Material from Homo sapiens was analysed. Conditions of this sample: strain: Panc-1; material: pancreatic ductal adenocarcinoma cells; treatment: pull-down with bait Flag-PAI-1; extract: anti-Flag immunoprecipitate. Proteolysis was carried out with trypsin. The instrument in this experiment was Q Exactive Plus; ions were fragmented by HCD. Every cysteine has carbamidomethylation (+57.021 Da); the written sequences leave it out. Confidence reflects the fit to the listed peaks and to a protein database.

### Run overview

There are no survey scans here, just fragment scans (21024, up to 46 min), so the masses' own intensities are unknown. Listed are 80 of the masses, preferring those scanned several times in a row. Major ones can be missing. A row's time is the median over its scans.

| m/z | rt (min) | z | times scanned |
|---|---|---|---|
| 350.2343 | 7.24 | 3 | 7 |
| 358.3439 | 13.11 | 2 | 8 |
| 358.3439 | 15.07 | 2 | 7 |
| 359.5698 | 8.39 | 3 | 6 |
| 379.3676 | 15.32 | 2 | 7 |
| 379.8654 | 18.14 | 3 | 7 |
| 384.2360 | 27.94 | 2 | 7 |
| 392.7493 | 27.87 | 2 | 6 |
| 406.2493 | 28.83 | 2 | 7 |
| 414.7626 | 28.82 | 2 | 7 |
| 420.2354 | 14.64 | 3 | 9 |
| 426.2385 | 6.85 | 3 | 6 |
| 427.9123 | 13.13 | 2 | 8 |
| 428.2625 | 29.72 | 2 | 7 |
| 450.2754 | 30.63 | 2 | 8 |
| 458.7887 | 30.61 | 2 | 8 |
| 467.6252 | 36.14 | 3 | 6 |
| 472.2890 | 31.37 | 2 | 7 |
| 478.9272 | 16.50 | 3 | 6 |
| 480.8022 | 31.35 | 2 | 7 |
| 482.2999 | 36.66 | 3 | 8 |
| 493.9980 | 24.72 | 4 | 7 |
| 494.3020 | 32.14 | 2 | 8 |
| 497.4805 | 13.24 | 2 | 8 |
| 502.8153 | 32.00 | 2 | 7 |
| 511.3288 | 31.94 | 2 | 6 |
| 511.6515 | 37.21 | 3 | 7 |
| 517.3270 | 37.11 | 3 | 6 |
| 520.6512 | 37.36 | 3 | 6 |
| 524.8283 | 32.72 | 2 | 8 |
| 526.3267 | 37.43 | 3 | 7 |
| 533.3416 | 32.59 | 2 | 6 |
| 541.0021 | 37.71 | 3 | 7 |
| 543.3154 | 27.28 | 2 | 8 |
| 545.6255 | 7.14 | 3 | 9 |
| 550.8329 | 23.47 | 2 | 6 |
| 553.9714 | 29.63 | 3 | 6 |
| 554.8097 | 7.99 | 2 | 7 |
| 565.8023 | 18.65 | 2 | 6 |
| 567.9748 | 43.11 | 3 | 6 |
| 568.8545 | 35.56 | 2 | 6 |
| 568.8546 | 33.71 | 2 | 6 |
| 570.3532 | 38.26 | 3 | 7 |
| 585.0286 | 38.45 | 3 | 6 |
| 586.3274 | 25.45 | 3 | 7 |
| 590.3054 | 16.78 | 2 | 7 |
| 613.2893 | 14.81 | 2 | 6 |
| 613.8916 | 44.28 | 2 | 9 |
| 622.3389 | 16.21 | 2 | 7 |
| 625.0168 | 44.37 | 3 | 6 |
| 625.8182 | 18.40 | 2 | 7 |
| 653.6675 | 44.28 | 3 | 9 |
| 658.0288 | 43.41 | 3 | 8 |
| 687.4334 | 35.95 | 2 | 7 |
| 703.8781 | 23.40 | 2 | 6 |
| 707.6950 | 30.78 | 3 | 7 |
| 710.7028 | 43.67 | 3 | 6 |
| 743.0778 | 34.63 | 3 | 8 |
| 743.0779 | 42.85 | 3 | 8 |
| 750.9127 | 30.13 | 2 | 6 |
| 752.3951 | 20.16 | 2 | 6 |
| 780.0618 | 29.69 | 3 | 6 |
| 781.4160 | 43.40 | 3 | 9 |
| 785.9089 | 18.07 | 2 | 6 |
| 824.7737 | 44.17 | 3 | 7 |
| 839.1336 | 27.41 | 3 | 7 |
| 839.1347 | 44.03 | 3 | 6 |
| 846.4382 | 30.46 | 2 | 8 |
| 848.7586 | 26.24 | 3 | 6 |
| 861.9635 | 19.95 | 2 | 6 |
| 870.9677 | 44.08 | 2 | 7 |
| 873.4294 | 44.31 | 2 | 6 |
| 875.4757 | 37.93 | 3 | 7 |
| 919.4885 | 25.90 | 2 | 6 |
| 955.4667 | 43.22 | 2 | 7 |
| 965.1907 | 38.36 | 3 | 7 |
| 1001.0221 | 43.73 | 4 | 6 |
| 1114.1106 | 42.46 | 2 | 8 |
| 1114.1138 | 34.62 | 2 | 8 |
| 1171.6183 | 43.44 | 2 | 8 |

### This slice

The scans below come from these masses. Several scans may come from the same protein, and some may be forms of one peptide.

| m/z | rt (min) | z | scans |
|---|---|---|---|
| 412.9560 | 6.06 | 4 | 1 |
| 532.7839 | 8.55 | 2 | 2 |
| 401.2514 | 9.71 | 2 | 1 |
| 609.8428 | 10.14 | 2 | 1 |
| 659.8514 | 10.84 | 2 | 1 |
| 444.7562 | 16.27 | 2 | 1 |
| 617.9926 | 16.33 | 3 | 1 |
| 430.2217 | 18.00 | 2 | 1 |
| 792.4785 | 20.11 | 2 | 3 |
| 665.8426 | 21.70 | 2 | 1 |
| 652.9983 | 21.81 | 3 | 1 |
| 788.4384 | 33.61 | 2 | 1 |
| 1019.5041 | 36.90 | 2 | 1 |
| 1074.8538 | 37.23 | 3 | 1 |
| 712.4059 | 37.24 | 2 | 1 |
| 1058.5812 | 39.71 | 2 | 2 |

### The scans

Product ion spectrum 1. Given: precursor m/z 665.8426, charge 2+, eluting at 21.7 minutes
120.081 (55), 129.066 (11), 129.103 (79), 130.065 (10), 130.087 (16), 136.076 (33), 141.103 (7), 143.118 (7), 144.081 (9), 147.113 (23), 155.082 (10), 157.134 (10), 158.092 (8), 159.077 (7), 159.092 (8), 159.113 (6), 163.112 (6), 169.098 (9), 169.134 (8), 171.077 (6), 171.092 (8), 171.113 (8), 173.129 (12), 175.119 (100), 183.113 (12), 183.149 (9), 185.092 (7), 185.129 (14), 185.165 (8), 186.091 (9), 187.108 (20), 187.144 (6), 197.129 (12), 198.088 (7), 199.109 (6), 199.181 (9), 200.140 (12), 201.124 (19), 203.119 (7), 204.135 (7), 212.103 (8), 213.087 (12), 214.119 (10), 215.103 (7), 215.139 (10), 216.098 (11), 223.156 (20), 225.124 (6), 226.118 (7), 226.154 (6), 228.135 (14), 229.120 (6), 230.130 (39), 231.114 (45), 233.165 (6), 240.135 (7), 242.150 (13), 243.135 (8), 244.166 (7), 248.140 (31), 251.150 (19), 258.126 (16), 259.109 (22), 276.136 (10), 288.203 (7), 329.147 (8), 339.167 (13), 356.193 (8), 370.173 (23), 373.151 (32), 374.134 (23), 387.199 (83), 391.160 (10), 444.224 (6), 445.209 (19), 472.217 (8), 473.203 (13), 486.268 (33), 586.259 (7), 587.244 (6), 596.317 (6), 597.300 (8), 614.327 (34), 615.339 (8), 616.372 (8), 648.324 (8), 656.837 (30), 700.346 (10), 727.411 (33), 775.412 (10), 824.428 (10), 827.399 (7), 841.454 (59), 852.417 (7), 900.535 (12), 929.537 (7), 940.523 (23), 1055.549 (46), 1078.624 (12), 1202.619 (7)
Matches:
* QFDVNLQVPDR [0.99]
Interpreted peaks: 175.119 y1, 387.199 y3, 486.268 y4, 614.327 y5, 727.411 y6, 841.454 y7, 940.523 y8, 1055.549 y9, 1202.619 y10, 276.136 b2, 391.160 b3, 158.092 y1-NH3, 370.173 y3-NH3, 596.317 y5-H2O, 597.300 y5-NH3, 824.428 y7-NH3, 258.126 b2-H2O, 259.109 b2-NH3, 373.151 b3-H2O, 374.134 b3-NH3, 472.217 b4-H2O, 473.203 b4-NH3, 586.259 b5-H2O, 587.244 b5-NH3, 827.399 b7-H2O, 248.140 a2, 656.837 parent-H2O(2+), 169.134 int. VP-CO, 185.092 int. PD-CO, 187.108 int. DV-CO, 197.129 int. VP, 200.140 int. NL-CO, 213.087 int. PD, 214.119 int. VN, 215.103 int. DV, 228.135 int. NL, 242.150 int. LQ, 329.147 int. DVN, 356.193 int. NLQ, 120.081 Imm-F

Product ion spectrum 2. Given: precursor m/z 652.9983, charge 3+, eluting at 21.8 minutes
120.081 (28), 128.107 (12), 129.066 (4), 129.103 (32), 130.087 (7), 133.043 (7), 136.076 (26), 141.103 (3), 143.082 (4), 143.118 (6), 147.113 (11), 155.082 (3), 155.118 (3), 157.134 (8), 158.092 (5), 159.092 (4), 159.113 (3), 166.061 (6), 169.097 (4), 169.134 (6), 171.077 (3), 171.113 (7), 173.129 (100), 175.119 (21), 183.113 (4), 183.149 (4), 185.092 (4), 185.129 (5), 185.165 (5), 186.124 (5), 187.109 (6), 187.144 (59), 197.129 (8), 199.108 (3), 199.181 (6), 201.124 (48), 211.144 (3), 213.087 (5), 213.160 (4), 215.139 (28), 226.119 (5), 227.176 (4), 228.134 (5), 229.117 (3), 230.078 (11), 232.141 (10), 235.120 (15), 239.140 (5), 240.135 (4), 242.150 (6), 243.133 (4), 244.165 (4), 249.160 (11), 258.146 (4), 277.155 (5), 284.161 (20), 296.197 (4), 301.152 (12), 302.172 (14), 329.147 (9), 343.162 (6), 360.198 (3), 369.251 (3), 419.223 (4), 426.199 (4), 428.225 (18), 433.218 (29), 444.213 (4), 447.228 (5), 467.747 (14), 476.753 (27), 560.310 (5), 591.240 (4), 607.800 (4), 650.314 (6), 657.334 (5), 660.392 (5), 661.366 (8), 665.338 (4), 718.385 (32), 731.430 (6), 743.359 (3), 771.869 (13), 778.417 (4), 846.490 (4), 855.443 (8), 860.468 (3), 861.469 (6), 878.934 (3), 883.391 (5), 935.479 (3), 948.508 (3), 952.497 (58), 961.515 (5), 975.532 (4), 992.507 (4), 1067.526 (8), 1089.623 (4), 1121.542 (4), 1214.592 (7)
Matches:
* TVTLGGDVFDPHGTLSGGAR [0.99]
Interpreted peaks: 175.119 y1, 360.198 y4, 447.228 y5, 560.310 y6, 661.366 y7, 718.385 y8, 855.443 y9, 428.225 y9(2+), 952.497 y10, 476.753 y10(2+), 1067.526 y11, 1214.592 y12, 607.800 y12(2+), 657.334 y13(2+), 743.359 y15(2+), 771.869 y16(2+), 878.934 y18(2+), 201.124 b2, 302.172 b3, 158.092 y1-NH3, 419.223 y9-H2O(2+), 935.479 y10-NH3, 467.747 y10-H2O(2+), 183.113 b2-H2O, 284.161 b3-H2O, 173.129 a2, 129.066 int. GA, 143.118 int. LG-CO, 171.113 int. LG, 185.092 int. DP-CO, 187.144 int. TL-CO, 197.129 int. TL-H2O, 213.087 int. DP, 215.139 int. TL, 228.134 int. LGG, 230.078 int. GGD, 235.120 int. PH, 240.135 int. LSG-H2O, 258.146 int. LSG, 329.147 int. GGDV, 343.162 int. LGGD, 120.081 Imm-F

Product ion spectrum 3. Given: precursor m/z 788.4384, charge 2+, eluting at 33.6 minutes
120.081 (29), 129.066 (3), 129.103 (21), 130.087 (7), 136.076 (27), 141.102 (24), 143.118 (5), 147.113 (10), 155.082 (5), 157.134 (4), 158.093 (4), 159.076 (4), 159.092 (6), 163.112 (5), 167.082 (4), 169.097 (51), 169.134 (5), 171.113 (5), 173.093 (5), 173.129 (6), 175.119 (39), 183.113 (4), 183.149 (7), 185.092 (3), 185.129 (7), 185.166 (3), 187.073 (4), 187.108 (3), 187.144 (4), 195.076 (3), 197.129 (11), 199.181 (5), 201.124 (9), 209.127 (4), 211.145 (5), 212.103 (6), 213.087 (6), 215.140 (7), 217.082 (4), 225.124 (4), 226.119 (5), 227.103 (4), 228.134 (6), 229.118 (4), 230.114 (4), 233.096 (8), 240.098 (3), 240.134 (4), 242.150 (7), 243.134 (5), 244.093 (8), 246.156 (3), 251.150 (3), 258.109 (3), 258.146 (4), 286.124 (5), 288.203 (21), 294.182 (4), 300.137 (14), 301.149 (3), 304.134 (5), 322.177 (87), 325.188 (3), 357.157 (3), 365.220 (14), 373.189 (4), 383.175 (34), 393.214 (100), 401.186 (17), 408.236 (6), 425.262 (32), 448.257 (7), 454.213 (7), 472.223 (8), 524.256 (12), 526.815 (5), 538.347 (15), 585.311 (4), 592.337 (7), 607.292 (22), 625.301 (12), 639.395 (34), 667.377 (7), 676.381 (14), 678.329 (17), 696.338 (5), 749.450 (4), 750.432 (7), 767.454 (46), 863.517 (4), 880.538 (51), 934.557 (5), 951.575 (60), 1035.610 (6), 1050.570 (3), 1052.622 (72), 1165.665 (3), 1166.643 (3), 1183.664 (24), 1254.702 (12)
Matches:
* [Gln->pyro-Glu]-QLPAMTALQTLHLR [0.99]
Interpreted peaks: 175.119 y1, 288.203 y2, 425.262 y3, 538.347 y4, 639.395 y5, 767.454 y6, 880.538 y7, 951.575 y8, 1052.622 y9, 526.815 y9(2+), 1183.664 y10, 592.337 y10(2+), 1254.702 y11, 676.381 y12(2+), 225.124 b2, 322.177 b3, 393.214 b4, 524.256 b5, 625.301 b6, 696.338 b7, 158.093 y1-NH3, 408.236 y3-NH3, 749.450 y6-H2O, 750.432 y6-NH3, 863.517 y7-NH3, 934.557 y8-NH3, 1166.643 y10-NH3, 667.377 y12-H2O(2+), 607.292 b6-H2O, 678.329 b7-H2O, 197.129 a2, 294.182 a3, 365.220 a4, 141.102 int. PA-CO, 155.082 int. TA-H2O, 157.134 int. AL-CO, 169.097 int. PA, 173.093 int. TA, 183.149 int. LP-CO, 185.129 int. AL, 187.144 int. TL-CO, 211.145 int. LP, 212.103 int. QT-H2O, 215.140 int. TL, 230.114 int. QT, 233.096 int. MT, 242.150 int. LQ, 251.150 int. LH, 286.124 int. AMT-H2O, 300.137 int. PAM, 304.134 int. AMT, 401.186 int. PAMT, 472.223 int. PAMTA, 585.311 int. PAMTAL

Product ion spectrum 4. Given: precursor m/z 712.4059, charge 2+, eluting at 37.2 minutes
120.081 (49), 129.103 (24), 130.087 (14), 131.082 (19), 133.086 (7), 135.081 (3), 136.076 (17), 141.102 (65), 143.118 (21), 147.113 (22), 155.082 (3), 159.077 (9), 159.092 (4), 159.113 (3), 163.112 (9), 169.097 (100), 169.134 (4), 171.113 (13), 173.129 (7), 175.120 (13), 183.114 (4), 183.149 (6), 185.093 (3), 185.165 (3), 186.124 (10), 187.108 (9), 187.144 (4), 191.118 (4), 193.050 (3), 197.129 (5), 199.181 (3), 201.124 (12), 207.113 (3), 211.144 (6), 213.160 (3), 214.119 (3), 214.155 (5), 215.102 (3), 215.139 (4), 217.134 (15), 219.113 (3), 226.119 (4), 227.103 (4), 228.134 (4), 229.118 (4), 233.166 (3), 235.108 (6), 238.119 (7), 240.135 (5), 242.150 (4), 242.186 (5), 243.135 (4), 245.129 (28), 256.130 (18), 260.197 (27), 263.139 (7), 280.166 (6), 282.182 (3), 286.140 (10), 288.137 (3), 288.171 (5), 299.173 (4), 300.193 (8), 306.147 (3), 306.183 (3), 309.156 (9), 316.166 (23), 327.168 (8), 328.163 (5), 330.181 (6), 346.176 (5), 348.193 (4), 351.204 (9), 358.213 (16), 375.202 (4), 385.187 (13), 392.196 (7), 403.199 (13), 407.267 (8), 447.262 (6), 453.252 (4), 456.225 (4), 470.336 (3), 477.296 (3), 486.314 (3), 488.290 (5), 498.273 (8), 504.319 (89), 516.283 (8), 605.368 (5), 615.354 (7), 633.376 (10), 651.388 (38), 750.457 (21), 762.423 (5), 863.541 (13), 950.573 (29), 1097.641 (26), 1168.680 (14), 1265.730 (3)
Matches:
* SAPAFSLVFPFLK [0.99]
Interpreted peaks: 147.113 y1, 260.197 y2, 407.267 y3, 504.319 y4, 651.388 y5, 750.457 y6, 863.541 y7, 950.573 y8, 1097.641 y9, 1168.680 y10, 1265.730 y11, 633.376 y11(2+), 159.077 b2, 256.130 b3, 327.168 b4, 129.103 y1-H2O, 130.087 y1-NH3, 242.186 y2-H2O, 238.119 b3-H2O, 309.156 b4-H2O, 456.225 b5-H2O, 131.082 a2, 228.134 a3, 299.173 a4, 240.135 int. APA, 282.182 int. SLV-H2O, 288.137 int. AFS-H2O, 300.193 int. SLV, 306.147 int. AFS, 316.166 int. PAF, 330.181 int. FSL-H2O, 348.193 int. FSL, 358.213 int. PFL, 392.196 int. FPF, 403.199 int. PAFS, 447.262 int. FSLV, 516.283 int. PAFSL, 615.354 int. PAFSLV, 120.081 Imm-F

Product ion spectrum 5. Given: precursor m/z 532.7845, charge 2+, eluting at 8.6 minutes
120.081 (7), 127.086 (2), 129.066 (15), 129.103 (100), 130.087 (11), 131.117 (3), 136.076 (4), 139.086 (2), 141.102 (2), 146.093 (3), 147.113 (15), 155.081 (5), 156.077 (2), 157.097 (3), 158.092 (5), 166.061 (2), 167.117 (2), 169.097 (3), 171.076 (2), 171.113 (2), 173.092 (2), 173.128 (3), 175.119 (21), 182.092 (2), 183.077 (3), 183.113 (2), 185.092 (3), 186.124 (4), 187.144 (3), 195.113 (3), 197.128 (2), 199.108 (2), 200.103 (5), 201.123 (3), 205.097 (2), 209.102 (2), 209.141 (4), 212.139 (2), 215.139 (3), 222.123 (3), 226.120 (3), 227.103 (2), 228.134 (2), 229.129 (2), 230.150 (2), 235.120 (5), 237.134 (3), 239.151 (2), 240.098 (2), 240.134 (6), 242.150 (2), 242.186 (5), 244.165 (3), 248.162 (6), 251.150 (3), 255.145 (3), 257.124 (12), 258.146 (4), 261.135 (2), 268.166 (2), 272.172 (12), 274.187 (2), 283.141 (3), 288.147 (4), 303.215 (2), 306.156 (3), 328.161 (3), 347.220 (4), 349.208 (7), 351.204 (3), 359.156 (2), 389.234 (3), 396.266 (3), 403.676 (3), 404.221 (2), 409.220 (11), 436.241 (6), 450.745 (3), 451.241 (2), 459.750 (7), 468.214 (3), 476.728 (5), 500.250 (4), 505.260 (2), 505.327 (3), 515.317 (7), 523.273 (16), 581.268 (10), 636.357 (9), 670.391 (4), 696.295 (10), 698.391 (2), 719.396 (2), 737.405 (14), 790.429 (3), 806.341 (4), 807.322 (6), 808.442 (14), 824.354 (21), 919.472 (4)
Matches:
* GAQATLSSTTK [0.99]
Interpreted peaks: 147.113 y1, 248.162 y2, 349.208 y3, 436.241 y4, 523.273 y5, 636.357 y6, 737.405 y7, 808.442 y8, 129.066 b2, 257.124 b3, 328.161 b4, 129.103 y1-H2O, 130.087 y1-NH3, 230.150 y2-H2O, 505.260 y5-H2O, 719.396 y7-H2O, 790.429 y8-H2O, 919.472 y9-NH3, 459.750 y9-H2O(2+), 240.098 b3-NH3, 229.129 a3
Probable co-eluting peptide: LKQDGDSFR, 2+, precursor 533.27. Ions: 175.119 y1, 242.186 b2, 409.220 y3, 581.268 y5, 696.295 y6, 824.354 y7

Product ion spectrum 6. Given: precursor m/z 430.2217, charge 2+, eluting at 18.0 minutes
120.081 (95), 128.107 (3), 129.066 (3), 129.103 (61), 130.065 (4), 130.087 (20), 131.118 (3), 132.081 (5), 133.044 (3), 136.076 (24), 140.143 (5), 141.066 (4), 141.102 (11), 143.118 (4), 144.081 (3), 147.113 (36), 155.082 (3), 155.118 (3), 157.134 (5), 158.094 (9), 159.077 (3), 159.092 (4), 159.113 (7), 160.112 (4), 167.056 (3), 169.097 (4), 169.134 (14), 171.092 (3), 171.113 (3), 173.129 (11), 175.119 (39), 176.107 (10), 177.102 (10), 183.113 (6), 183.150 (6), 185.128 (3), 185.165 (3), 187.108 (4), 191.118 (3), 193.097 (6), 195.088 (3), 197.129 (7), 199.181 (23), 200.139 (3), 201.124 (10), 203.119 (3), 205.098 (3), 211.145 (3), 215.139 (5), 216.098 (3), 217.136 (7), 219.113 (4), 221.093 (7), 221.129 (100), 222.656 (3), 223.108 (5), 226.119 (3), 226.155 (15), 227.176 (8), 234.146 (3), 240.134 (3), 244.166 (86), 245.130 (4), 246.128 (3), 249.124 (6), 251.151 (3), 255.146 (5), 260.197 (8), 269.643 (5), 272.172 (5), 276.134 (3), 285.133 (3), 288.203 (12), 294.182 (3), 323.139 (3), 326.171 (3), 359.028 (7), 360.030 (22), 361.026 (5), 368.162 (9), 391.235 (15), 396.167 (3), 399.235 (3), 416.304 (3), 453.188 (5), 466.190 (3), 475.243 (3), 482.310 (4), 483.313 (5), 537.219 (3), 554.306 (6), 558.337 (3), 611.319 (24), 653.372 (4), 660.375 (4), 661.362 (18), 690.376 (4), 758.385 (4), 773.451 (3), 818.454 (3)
Matches:
* TFGYFPK [0.99]
Interpreted peaks: 147.113 y1, 244.166 y2, 391.235 y3, 611.319 y5, 758.385 y6, 249.124 b2, 129.103 y1-H2O, 130.087 y1-NH3, 226.155 y2-H2O, 221.129 a2, 177.102 int. FG-CO, 193.097 int. GY-CO, 205.098 int. FG, 217.136 int. FP-CO, 221.093 int. GY, 245.130 int. FP, 368.162 int. FGY, 120.081 Imm-F, 136.076 Imm-Y

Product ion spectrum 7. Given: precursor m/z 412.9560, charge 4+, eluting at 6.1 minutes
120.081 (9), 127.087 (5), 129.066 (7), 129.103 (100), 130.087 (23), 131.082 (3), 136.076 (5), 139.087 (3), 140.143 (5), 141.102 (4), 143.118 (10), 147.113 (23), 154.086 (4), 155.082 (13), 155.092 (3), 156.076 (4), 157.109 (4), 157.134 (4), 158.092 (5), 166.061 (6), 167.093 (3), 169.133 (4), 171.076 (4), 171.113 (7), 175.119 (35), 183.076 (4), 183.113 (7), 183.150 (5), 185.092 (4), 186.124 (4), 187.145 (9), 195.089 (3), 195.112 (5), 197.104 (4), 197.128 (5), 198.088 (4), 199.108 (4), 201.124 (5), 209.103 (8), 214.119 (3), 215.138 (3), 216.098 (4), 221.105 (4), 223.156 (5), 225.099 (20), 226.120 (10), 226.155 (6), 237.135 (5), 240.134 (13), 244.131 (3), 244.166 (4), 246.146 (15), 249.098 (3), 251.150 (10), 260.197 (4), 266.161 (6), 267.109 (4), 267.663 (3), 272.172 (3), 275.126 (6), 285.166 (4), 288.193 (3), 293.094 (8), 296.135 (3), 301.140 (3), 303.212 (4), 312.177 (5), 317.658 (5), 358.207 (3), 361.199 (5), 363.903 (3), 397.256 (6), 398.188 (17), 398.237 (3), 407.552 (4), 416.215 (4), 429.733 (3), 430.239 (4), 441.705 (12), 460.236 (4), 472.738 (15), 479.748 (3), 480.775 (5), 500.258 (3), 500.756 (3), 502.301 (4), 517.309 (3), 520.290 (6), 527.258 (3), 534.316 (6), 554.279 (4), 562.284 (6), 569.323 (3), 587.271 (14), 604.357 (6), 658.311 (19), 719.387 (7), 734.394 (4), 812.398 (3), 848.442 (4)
Matches:
* TNNDKEVNAEHHIK [0.90]
Interpreted peaks: 147.113 y1, 260.197 y2, 397.256 y3, 534.316 y4, 267.663 y4(2+), 734.394 y6, 848.442 y7, 216.098 b2, 129.103 y1-H2O, 130.087 y1-NH3, 198.088 b2-H2O

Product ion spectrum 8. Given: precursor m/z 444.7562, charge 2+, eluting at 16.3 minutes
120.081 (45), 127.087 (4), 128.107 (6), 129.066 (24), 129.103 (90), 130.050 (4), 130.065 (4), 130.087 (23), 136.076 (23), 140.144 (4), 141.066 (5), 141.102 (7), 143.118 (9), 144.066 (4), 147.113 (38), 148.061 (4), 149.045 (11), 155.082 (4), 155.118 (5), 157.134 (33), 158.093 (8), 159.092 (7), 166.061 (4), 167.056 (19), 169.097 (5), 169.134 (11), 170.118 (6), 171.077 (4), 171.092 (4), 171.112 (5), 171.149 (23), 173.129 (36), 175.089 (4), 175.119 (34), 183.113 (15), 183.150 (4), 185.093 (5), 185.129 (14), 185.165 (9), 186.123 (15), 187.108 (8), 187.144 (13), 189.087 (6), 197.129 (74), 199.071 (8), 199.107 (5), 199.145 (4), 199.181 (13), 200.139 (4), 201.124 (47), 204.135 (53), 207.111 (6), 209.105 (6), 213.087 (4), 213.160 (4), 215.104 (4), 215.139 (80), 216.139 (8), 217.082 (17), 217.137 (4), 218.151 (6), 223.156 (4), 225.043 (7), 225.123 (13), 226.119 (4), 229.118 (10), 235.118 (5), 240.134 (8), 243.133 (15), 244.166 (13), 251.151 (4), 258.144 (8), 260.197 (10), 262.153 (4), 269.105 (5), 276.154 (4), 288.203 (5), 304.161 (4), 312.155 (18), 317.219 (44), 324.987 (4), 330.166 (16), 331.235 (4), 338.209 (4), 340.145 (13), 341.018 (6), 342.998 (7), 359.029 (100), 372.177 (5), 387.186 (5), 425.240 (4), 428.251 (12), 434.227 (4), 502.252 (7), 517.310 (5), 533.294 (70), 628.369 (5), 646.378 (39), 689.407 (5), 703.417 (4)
Matches:
* EILSELGK [0.95]
Interpreted peaks: 147.113 y1, 204.135 y2, 317.219 y3, 533.294 y5, 646.378 y6, 243.133 b2, 129.103 y1-H2O, 130.087 y1-NH3, 186.123 y2-H2O, 187.108 y2-NH3, 428.251 y4-H2O, 258.144 y5-H2O(2+), 628.369 y6-H2O, 225.123 b2-H2O, 338.209 b3-H2O, 425.240 b4-H2O, 215.139 a2, 312.155 int. LSE-H2O, 330.166 int. LSE, 387.186 int. SELG

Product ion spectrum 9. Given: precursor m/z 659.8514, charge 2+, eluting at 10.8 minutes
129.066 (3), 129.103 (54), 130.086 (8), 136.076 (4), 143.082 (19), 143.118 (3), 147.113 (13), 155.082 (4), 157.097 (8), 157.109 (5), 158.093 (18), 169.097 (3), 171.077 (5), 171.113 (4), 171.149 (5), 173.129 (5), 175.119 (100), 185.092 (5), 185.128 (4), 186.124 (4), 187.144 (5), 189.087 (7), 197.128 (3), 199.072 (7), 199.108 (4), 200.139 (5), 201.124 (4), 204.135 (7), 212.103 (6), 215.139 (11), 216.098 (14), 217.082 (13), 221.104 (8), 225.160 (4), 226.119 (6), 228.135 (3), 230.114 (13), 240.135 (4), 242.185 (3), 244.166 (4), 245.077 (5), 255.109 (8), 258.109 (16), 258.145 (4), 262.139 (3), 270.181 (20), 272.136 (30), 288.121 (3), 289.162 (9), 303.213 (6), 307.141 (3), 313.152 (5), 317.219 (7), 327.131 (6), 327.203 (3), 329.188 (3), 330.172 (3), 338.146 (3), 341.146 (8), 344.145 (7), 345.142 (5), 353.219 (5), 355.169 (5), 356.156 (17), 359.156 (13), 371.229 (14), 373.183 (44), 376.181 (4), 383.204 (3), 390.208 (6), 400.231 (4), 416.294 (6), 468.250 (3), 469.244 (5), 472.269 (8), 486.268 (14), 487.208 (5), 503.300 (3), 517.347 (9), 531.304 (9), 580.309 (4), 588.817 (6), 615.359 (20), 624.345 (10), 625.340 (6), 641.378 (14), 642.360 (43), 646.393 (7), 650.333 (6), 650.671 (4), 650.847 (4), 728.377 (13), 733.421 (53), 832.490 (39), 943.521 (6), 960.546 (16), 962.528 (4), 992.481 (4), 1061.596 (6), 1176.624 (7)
Matches:
* AADTQVSETLKR [0.99]
Interpreted peaks: 175.119 y1, 303.213 y2, 416.294 y3, 517.347 y4, 646.393 y5, 733.421 y6, 832.490 y7, 960.546 y8, 1061.596 y9, 531.304 y9(2+), 1176.624 y10, 588.817 y10(2+), 143.082 b2, 258.109 b3, 359.156 b4, 487.208 b5, 157.109 y1-H2O, 158.093 y1-NH3, 943.521 y8-NH3, 472.269 y8-NH3(2+), 580.309 y10-NH3(2+), 341.146 b4-H2O, 230.114 a3, 650.847 parent-H2O(2+), 288.121 int. ADT, 327.131 int. DTQ-H2O, 345.142 int. DTQ

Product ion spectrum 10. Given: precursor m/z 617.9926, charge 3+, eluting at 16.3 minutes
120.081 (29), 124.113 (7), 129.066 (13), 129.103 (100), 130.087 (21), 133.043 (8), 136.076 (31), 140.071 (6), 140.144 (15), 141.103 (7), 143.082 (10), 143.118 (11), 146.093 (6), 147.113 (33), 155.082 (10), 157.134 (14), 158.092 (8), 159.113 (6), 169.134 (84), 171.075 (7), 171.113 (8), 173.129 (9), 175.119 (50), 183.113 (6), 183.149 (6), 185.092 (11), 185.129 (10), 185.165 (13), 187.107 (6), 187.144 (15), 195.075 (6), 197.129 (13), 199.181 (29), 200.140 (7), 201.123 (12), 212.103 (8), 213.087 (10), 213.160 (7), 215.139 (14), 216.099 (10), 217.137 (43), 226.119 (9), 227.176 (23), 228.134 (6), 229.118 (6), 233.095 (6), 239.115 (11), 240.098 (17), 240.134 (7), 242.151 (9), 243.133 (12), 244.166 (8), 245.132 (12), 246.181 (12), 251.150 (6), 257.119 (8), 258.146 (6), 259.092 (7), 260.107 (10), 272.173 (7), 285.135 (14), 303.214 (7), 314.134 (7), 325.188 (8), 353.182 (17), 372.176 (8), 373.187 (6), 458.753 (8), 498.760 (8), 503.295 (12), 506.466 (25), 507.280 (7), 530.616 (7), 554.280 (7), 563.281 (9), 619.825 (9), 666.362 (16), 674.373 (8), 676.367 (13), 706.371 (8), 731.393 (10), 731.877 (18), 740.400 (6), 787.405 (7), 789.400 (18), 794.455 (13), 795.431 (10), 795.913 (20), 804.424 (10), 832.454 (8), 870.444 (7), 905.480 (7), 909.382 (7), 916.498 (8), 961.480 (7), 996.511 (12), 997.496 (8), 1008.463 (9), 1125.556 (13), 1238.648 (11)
Matches:
* LMQQLLESDKYAERK [0.99]
Interpreted peaks: 147.113 y1, 303.214 y2, 503.295 y4, 666.362 y5, 794.455 y6, 996.511 y8, 498.760 y8(2+), 1125.556 y9, 563.281 y9(2+), 1238.648 y10, 619.825 y10(2+), 676.367 y11(2+), 740.400 y12(2+), 804.424 y13(2+), 245.132 b2, 373.187 b3, 129.103 y1-H2O, 130.087 y1-NH3, 554.280 y9-H2O(2+), 731.393 y12-H2O(2+), 731.877 y12-NH3(2+), 795.913 y13-NH3(2+), 217.137 a2, 136.076 Imm-Y

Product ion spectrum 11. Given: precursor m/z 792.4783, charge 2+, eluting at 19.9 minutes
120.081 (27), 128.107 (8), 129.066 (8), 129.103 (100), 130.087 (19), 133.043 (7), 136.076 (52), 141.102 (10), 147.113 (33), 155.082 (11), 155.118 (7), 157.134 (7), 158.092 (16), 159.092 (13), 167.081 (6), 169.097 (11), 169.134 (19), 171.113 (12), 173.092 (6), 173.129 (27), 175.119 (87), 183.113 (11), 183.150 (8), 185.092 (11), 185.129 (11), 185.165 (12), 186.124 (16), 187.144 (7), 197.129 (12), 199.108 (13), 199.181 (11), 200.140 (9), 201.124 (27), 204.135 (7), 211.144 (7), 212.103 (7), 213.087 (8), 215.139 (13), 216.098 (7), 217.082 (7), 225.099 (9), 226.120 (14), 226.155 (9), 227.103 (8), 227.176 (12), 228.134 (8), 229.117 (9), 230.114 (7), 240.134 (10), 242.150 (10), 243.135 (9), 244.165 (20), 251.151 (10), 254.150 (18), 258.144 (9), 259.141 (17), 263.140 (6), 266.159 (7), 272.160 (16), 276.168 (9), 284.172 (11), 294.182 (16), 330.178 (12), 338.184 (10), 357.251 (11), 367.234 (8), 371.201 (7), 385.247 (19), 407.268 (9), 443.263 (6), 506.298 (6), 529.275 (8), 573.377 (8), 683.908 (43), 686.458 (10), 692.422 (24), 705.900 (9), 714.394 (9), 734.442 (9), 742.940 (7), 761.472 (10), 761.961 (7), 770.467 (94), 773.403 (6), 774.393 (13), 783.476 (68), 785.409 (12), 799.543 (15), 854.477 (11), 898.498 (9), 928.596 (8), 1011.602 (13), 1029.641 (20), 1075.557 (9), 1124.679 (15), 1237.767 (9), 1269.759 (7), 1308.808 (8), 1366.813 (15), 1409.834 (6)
Matches:
* VTPTRTEIIILATR [0.99]
Interpreted peaks: 175.119 y1, 276.168 y2, 573.377 y5, 686.458 y6, 799.543 y7, 928.596 y8, 1029.641 y9, 692.422 y12(2+), 742.940 y13(2+), 201.124 b2, 785.409 b7, 898.498 b8, 1011.602 b9, 506.298 b9(2+), 1124.679 b10, 1237.767 b11, 1308.808 b12, 1409.834 b13, 158.092 y1-NH3, 259.141 y2-NH3, 330.178 y3-NH3, 443.263 y4-NH3, 1269.759 y11-NH3, 1366.813 y12-NH3, 683.908 y12-NH3(2+), 734.442 y13-NH3(2+), 183.113 b2-H2O, 173.129 a2, 783.476 parent-H2O(2+)

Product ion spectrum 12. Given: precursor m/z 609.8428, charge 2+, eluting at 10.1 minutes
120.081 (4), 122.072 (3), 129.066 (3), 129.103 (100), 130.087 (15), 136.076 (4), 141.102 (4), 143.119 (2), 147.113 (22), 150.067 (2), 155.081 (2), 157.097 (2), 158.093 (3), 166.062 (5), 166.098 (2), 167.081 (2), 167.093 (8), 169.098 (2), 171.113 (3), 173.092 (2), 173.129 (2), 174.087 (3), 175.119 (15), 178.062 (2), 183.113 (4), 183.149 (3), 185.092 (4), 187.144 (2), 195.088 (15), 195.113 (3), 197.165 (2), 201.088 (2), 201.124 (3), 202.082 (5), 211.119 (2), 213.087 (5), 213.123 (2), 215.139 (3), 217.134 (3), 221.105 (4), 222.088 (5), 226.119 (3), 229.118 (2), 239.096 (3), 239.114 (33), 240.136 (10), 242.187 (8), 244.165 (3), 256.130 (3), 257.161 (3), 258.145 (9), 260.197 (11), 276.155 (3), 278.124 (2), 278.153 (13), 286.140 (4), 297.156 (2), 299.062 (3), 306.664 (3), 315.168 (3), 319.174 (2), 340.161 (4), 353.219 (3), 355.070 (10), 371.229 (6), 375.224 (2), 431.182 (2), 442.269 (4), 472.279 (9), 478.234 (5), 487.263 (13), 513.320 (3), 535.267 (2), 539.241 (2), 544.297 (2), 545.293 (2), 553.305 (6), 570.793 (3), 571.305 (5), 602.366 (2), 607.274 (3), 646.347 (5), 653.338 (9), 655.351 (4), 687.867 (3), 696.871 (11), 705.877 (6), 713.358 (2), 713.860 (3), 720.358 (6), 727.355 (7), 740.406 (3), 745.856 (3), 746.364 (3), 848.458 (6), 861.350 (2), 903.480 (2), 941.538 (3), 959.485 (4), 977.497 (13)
Matches:
* LKEKLEAEMK [0.99]
Interpreted peaks: 147.113 y1, 278.153 y2, 478.234 y4, 607.274 y5, 720.358 y6, 848.458 y7, 977.497 y8, 553.305 y9(2+), 242.187 b2, 371.229 b3, 941.538 b8, 129.103 y1-H2O, 130.087 y1-NH3, 959.485 y8-H2O, 544.297 y9-H2O(2+), 353.219 b3-H2O

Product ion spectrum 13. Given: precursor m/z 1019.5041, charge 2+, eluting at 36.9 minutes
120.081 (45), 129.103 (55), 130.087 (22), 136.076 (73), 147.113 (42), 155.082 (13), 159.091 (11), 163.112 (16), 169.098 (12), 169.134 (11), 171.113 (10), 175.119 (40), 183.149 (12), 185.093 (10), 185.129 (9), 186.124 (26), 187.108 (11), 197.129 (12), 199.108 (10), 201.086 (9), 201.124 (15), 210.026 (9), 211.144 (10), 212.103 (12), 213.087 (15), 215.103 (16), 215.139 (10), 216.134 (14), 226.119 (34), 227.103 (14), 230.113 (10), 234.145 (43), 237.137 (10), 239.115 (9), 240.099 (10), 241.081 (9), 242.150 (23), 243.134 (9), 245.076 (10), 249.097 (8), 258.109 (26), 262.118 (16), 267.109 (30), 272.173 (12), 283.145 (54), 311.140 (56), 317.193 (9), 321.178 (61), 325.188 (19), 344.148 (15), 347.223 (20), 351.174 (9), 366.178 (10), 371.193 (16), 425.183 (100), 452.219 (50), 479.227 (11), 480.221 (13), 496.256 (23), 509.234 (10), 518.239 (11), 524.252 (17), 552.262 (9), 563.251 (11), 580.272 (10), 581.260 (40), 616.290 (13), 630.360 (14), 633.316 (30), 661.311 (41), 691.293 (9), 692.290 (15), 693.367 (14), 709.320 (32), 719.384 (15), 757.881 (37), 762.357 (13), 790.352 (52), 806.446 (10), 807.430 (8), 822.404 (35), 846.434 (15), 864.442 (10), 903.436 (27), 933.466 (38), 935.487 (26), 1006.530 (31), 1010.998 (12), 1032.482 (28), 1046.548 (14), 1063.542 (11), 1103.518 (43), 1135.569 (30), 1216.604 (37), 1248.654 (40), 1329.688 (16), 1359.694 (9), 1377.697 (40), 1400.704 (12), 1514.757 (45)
Matches:
* YFNVHELEALLQEMSSK [0.99]
Interpreted peaks: 147.113 y1, 234.145 y2, 321.178 y3, 452.219 y4, 581.260 y5, 709.320 y6, 822.404 y7, 935.487 y8, 1006.530 y9, 1135.569 y10, 1248.654 y11, 1377.697 y12, 1514.757 y13, 757.881 y13(2+), 864.442 y15(2+), 311.140 b2, 425.183 b3, 524.252 b4, 661.311 b5, 790.352 b6, 903.436 b7, 1032.482 b8, 1103.518 b9, 552.262 b9(2+), 1216.604 b10, 1329.688 b11, 129.103 y1-H2O, 130.087 y1-NH3, 216.134 y2-H2O, 563.251 y5-H2O, 692.290 y6-NH3, 1359.694 y12-H2O, 283.145 a2, 496.256 a4, 633.316 a5, 762.357 a6, 1010.998 parent-NH3(2+), 185.129 int. AL, 201.086 int. EA, 215.139 int. EL-CO, 230.113 int. QE-CO, 237.137 int. VH, 239.115 int. HE-CO, 240.099 int. QE-H2O, 242.150 int. LQ, 243.134 int. EL, 249.097 int. HE-H2O, 258.109 int. QE, 262.118 int. FN, 267.109 int. HE, 366.178 int. VHE, 371.193 int. LQE, 480.221 int. NVHE, 509.234 int. HELE, 120.081 Imm-F, 136.076 Imm-Y

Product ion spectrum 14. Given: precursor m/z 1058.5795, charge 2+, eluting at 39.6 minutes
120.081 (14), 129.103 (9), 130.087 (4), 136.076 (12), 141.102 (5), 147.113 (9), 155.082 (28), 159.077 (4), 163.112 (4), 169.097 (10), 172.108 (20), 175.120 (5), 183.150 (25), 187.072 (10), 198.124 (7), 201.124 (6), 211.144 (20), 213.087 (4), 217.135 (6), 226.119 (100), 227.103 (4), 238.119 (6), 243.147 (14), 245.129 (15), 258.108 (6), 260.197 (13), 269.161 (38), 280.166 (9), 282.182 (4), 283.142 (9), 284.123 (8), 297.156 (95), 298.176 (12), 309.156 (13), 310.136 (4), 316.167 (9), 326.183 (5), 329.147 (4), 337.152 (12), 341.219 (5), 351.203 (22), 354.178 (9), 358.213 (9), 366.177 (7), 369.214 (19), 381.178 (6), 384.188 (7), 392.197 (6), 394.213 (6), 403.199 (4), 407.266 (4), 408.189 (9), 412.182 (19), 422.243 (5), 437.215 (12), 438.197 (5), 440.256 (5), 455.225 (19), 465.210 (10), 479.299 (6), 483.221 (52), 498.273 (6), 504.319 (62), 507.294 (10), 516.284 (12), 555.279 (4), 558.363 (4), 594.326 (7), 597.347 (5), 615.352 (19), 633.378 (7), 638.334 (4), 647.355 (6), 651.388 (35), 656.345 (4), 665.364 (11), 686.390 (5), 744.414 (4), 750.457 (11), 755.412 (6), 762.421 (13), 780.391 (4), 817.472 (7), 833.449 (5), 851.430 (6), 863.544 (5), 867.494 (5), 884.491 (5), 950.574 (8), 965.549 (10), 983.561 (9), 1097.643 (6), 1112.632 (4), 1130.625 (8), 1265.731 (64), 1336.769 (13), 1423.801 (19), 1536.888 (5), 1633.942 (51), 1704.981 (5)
Against scan 4, the neutral mass is about 692.35 Da heavier. Shared peaks include that scan's y3, y4, y5, y6, y7, y8, y9 and y11. Shifted by that mass: that scan's b2 to 851.430 (b10 here).
Matches:
* GEPGAAPLSAPAFSLVFPFLK [0.99]
Interpreted peaks: 147.113 y1, 260.197 y2, 407.266 y3, 504.319 y4, 651.388 y5, 750.457 y6, 863.544 y7, 950.574 y8, 1097.643 y9, 1265.731 y11, 1336.769 y12, 1423.801 y13, 1536.888 y14, 1633.942 y15, 817.472 y15(2+), 1704.981 y16, 965.549 y19(2+), 187.072 b2, 284.123 b3, 412.182 b5, 483.221 b6, 780.391 b9, 851.430 b10, 129.103 y1-H2O, 130.087 y1-NH3, 465.210 b6-H2O, 159.077 a2, 384.188 a5, 455.225 a6, 226.119 int. PGA, 280.166 int. PLS-H2O, 282.182 int. APL, 297.156 int. PGAA, 298.176 int. PLS, 316.167 int. PAF, 358.213 int. PFL, 369.214 int. APLS, 392.197 int. FPF, 403.199 int. PAFS, 507.294 int. PGAAPL, 516.284 int. PAFSL, 615.352 int. PAFSLV, 120.081 Imm-F

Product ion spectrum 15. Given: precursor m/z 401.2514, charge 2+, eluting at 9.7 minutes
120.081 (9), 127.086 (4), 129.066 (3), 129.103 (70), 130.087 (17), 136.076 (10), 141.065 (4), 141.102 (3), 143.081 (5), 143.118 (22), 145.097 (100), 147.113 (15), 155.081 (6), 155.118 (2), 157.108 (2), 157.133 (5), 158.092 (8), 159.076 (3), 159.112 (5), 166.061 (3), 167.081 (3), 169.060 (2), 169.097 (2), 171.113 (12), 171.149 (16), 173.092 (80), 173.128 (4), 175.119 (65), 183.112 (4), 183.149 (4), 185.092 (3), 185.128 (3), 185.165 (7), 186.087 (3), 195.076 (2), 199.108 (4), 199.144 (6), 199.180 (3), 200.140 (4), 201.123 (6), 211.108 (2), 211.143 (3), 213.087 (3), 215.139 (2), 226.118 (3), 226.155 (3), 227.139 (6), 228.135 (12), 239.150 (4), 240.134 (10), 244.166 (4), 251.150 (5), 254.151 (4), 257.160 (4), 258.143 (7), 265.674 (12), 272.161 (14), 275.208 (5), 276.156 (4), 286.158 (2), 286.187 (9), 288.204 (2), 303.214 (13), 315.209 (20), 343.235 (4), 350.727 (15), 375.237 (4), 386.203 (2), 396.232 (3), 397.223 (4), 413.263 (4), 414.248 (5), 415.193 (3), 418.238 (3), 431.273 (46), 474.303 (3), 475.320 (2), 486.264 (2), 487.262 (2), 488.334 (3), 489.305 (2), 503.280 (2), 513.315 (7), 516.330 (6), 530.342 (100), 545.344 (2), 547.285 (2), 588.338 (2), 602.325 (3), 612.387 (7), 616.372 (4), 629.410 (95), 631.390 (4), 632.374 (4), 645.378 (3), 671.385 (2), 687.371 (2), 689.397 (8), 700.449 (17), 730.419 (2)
Matches:
* TAVVQKR [0.99]
Interpreted peaks: 175.119 y1, 303.214 y2, 431.273 y3, 530.342 y4, 265.674 y4(2+), 629.410 y5, 315.209 y5(2+), 700.449 y6, 350.727 y6(2+), 173.092 b2, 272.161 b3, 157.108 y1-H2O, 158.092 y1-NH3, 286.187 y2-NH3, 413.263 y3-H2O, 414.248 y3-NH3, 513.315 y4-NH3, 257.160 y4-NH3(2+), 612.387 y5-NH3, 155.081 b2-H2O, 254.151 b3-H2O, 145.097 a2, 244.166 a3, 143.118 int. AV-CO, 171.113 int. AV, 171.149 int. VV-CO, 199.144 int. VV, 200.140 int. VQ-CO, 228.135 int. VQ

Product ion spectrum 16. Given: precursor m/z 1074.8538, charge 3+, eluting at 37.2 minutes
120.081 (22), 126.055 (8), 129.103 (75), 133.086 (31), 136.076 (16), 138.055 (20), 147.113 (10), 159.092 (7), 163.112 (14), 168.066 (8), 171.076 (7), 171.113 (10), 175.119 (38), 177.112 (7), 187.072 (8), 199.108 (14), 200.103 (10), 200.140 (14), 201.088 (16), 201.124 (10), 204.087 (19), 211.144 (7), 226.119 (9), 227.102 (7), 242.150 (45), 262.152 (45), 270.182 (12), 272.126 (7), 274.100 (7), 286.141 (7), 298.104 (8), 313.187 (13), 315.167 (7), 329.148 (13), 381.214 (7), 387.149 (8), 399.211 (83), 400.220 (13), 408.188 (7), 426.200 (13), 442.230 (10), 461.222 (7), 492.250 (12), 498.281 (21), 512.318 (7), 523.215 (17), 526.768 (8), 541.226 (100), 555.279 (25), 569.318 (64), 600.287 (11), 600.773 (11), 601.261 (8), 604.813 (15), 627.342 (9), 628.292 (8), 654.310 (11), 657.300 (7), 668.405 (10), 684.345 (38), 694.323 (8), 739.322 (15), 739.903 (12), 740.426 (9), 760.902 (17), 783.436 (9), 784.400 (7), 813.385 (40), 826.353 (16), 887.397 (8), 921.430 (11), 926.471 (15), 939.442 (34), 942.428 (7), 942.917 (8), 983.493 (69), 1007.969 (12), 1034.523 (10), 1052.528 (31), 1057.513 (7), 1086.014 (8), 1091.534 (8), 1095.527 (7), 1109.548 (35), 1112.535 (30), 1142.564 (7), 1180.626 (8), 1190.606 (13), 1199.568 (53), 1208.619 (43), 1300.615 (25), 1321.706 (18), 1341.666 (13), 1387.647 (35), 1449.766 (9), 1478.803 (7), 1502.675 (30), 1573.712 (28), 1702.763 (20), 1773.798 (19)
Matches:
* [Gln->pyro-Glu]-QDAKDPTSLLGVLQAEADSTSEGLEDAVHSR [0.99]
Interpreted peaks: 175.119 y1, 262.152 y2, 399.211 y3, 498.281 y4, 569.318 y5, 684.345 y6, 813.385 y7, 926.471 y8, 983.493 y9, 492.250 y9(2+), 1112.535 y10, 1199.568 y11, 600.287 y11(2+), 1300.615 y12, 1387.647 y13, 694.323 y13(2+), 1502.675 y14, 1573.712 y15, 1702.763 y16, 1773.798 y17, 887.397 y17(2+), 1007.969 y19(2+), 1057.513 y20(2+), 1086.014 y21(2+), 1142.564 y22(2+), 1341.666 y26(2+), 298.104 b3, 426.200 b4, 541.226 b5, 739.322 b7, 826.353 b8, 939.442 b9, 1052.528 b10, 526.768 b10(2+), 1109.548 b11, 555.279 b11(2+), 1208.619 b12, 604.813 b12(2+), 1321.706 b13, 1449.766 b14, 760.902 b15(2+), 942.428 y18-H2O(2+), 942.917 y18-NH3(2+), 408.188 b4-H2O, 523.215 b5-H2O, 921.430 b9-H2O, 461.222 b9-H2O(2+), 1034.523 b10-H2O, 1091.534 b11-H2O, 1190.606 b12-H2O, 1180.626 a12, 171.113 int. LG, 187.072 int. DA, 199.108 int. PT, 200.103 int. QA, 200.140 int. AK, 201.088 int. AE, 201.124 int. SL, 242.150 int. LQ, 270.182 int. LGV, 272.126 int. AEA, 286.141 int. PTS, 313.187 int. LQA, 315.167 int. DAK, 329.148 int. QAE, 387.149 int. AEAD, 442.230 int. KDPT

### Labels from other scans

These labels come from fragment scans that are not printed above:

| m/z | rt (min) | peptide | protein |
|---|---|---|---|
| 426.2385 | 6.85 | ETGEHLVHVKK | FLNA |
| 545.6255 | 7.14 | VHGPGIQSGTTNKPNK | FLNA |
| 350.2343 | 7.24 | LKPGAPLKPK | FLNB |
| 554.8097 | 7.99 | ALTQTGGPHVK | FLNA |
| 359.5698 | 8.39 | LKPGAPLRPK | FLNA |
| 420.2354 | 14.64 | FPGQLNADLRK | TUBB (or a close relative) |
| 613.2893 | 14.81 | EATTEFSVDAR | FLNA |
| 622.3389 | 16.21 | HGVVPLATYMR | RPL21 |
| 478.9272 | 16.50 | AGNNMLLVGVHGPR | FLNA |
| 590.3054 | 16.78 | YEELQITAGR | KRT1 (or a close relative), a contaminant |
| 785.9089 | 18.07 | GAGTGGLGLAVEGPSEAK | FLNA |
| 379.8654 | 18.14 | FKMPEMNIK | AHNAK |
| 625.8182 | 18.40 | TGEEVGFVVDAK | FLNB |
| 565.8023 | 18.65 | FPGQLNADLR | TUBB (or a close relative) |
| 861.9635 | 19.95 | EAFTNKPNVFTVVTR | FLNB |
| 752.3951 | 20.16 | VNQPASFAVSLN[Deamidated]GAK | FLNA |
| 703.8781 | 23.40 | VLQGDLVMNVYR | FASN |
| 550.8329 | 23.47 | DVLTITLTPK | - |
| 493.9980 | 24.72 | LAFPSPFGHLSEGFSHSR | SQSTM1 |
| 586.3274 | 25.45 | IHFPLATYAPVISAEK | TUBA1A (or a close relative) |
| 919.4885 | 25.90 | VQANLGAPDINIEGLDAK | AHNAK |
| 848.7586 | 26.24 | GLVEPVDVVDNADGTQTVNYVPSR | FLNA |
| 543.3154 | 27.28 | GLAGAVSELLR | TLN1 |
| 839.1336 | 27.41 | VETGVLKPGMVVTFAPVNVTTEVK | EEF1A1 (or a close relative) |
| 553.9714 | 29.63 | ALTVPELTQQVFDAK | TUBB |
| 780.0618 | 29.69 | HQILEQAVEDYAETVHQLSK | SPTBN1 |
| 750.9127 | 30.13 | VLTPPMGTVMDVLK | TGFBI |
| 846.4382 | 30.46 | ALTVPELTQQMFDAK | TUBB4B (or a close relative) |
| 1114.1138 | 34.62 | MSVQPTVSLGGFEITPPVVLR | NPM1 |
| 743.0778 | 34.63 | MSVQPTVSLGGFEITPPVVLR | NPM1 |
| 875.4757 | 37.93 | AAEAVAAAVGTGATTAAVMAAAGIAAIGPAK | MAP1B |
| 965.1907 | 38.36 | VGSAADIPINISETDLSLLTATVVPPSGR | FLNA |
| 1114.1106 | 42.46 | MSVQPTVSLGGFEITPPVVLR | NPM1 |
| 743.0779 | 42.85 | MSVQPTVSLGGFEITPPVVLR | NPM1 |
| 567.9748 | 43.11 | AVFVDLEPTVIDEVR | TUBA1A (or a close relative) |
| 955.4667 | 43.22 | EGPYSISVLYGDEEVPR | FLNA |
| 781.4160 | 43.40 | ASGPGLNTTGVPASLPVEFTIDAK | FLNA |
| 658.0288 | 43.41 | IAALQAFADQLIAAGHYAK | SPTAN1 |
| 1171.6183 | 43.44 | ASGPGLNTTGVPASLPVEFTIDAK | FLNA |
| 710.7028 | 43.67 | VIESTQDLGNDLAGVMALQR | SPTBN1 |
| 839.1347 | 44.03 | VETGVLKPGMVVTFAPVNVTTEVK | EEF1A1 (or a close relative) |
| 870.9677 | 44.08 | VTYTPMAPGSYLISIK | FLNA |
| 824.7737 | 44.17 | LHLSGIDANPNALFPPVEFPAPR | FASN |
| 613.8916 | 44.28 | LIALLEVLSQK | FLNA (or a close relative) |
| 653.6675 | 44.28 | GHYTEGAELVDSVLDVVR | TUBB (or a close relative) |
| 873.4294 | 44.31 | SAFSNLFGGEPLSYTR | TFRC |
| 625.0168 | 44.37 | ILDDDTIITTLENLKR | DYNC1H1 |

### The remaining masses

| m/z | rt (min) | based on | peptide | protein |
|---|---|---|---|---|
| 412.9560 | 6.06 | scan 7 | TNNDKEVNAEHHIK | MIA3 |
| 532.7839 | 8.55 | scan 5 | GAQATLSSTTK | FLII |
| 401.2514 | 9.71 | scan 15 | TAVVQKR | RPS3 |
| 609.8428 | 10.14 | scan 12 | LKEKLEAEMK | SMC2 |
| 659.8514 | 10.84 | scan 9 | AADTQVSETLKR | GCN1 |
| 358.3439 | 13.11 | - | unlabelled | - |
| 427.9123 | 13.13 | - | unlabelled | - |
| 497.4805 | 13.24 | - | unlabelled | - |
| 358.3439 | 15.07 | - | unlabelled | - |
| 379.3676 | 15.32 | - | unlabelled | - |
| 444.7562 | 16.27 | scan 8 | EILSELGK | GCN1 |
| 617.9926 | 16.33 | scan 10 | LMQQLLESDKYAERK | GCN1 |
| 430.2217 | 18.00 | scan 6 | TFGYFPK | MIA3 |
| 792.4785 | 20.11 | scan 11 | VTPTRTEIIILATR | RPS3 |
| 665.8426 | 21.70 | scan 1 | QFDVNLQVPDR | MIA3 |
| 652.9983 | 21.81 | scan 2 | TVTLGGDVFDPHGTLSGGAR | SMC2 |
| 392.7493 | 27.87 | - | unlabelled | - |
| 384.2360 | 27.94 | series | probably an ethoxylated polymer, one of a series 44.026 Da apart in neutral mass | - |
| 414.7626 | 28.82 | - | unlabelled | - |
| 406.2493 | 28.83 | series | probably an ethoxylated polymer, one of a series 44.026 Da apart in neutral mass | - |
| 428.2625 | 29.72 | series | probably an ethoxylated polymer, one of a series 44.026 Da apart in neutral mass | - |
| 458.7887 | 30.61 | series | probably an ethoxylated polymer, one of a series 44.026 Da apart in neutral mass | - |
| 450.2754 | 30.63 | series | probably an ethoxylated polymer, one of a series 44.026 Da apart in neutral mass | - |
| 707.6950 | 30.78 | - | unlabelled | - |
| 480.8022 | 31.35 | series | probably an ethoxylated polymer, one of a series 44.026 Da apart in neutral mass | - |
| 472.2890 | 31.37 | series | probably an ethoxylated polymer, one of a series 44.026 Da apart in neutral mass | - |
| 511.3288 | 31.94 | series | probably an ethoxylated polymer, one of a series 44.026 Da apart in neutral mass | - |
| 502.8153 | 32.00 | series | probably an ethoxylated polymer, one of a series 44.026 Da apart in neutral mass | - |
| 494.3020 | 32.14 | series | probably an ethoxylated polymer, one of a series 44.026 Da apart in neutral mass | - |
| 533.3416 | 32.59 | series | probably an ethoxylated polymer, one of a series 44.026 Da apart in neutral mass | - |
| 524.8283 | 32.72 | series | probably an ethoxylated polymer, one of a series 44.026 Da apart in neutral mass | - |
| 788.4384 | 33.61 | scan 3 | [Gln->pyro-Glu]-QLPAMTALQTLHLR | FLII |
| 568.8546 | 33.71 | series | probably an ethoxylated polymer, one of a series 44.026 Da apart in neutral mass | - |
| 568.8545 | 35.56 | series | probably an ethoxylated polymer, one of a series 44.026 Da apart in neutral mass | - |
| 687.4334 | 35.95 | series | probably an ethoxylated polymer, one of a series 44.026 Da apart in neutral mass | - |
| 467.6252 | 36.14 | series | probably an ethoxylated polymer, one of a series 44.026 Da apart in neutral mass | - |
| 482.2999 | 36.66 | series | probably an ethoxylated polymer, one of a series 44.026 Da apart in neutral mass | - |
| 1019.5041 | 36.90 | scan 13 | YFNVHELEALLQEMSSK | MIA3 |
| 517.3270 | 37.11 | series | probably an ethoxylated polymer, one of a series 44.026 Da apart in neutral mass | - |
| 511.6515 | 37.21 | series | probably an ethoxylated polymer, one of a series 44.026 Da apart in neutral mass | - |
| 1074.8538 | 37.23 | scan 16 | [Gln->pyro-Glu]-QDAKDPTSLLGVLQAEADSTSEGLEDAVHSR | INF2 |
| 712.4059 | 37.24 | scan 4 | SAPAFSLVFPFLK | GCN1 |
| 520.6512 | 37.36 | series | probably an ethoxylated polymer, one of a series 44.026 Da apart in neutral mass | - |
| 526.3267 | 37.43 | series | probably an ethoxylated polymer, one of a series 44.026 Da apart in neutral mass | - |
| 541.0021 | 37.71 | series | probably an ethoxylated polymer, one of a series 44.026 Da apart in neutral mass | - |
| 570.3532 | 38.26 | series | probably an ethoxylated polymer, one of a series 44.026 Da apart in neutral mass | - |
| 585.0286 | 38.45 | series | probably an ethoxylated polymer, one of a series 44.026 Da apart in neutral mass | - |
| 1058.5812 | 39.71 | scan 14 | GEPGAAPLSAPAFSLVFPFLK | GCN1 |
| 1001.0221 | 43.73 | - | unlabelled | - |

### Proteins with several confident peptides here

- Scans 1, 6, 7 and 13: 4 peptides of Transport and Golgi organization protein 1 homolog (MIA3, Q5JRA6). These scans cover residues 93-99, 452-465, 753-763 and 942-958 of its 1907 residues.
- Scans 2 and 12: 2 peptides of Structural maintenance of chromosomes protein 2 (SMC2, O95347). These scans cover residues 457-466 and 649-668 of its 1197 residues.
- Scans 3 and 5: 2 peptides of Protein flightless-1 homolog (FLII, Q13045). These scans cover residues 193-206 and 661-671 of its 1269 residues.
- Scans 4, 8, 9, 10 and 14: 5 peptides of Stalled ribosome sensor GCN1 (GCN1, Q92616). These scans cover residues 2-13, 28-35, 966-986 and 1381-1395 of its 2671 residues.
- Scans 11 and 15: 2 peptides of Small ribosomal subunit protein uS3 (RPS3, P23396). These scans cover residues 41-54 and 70-76 of its 243 residues.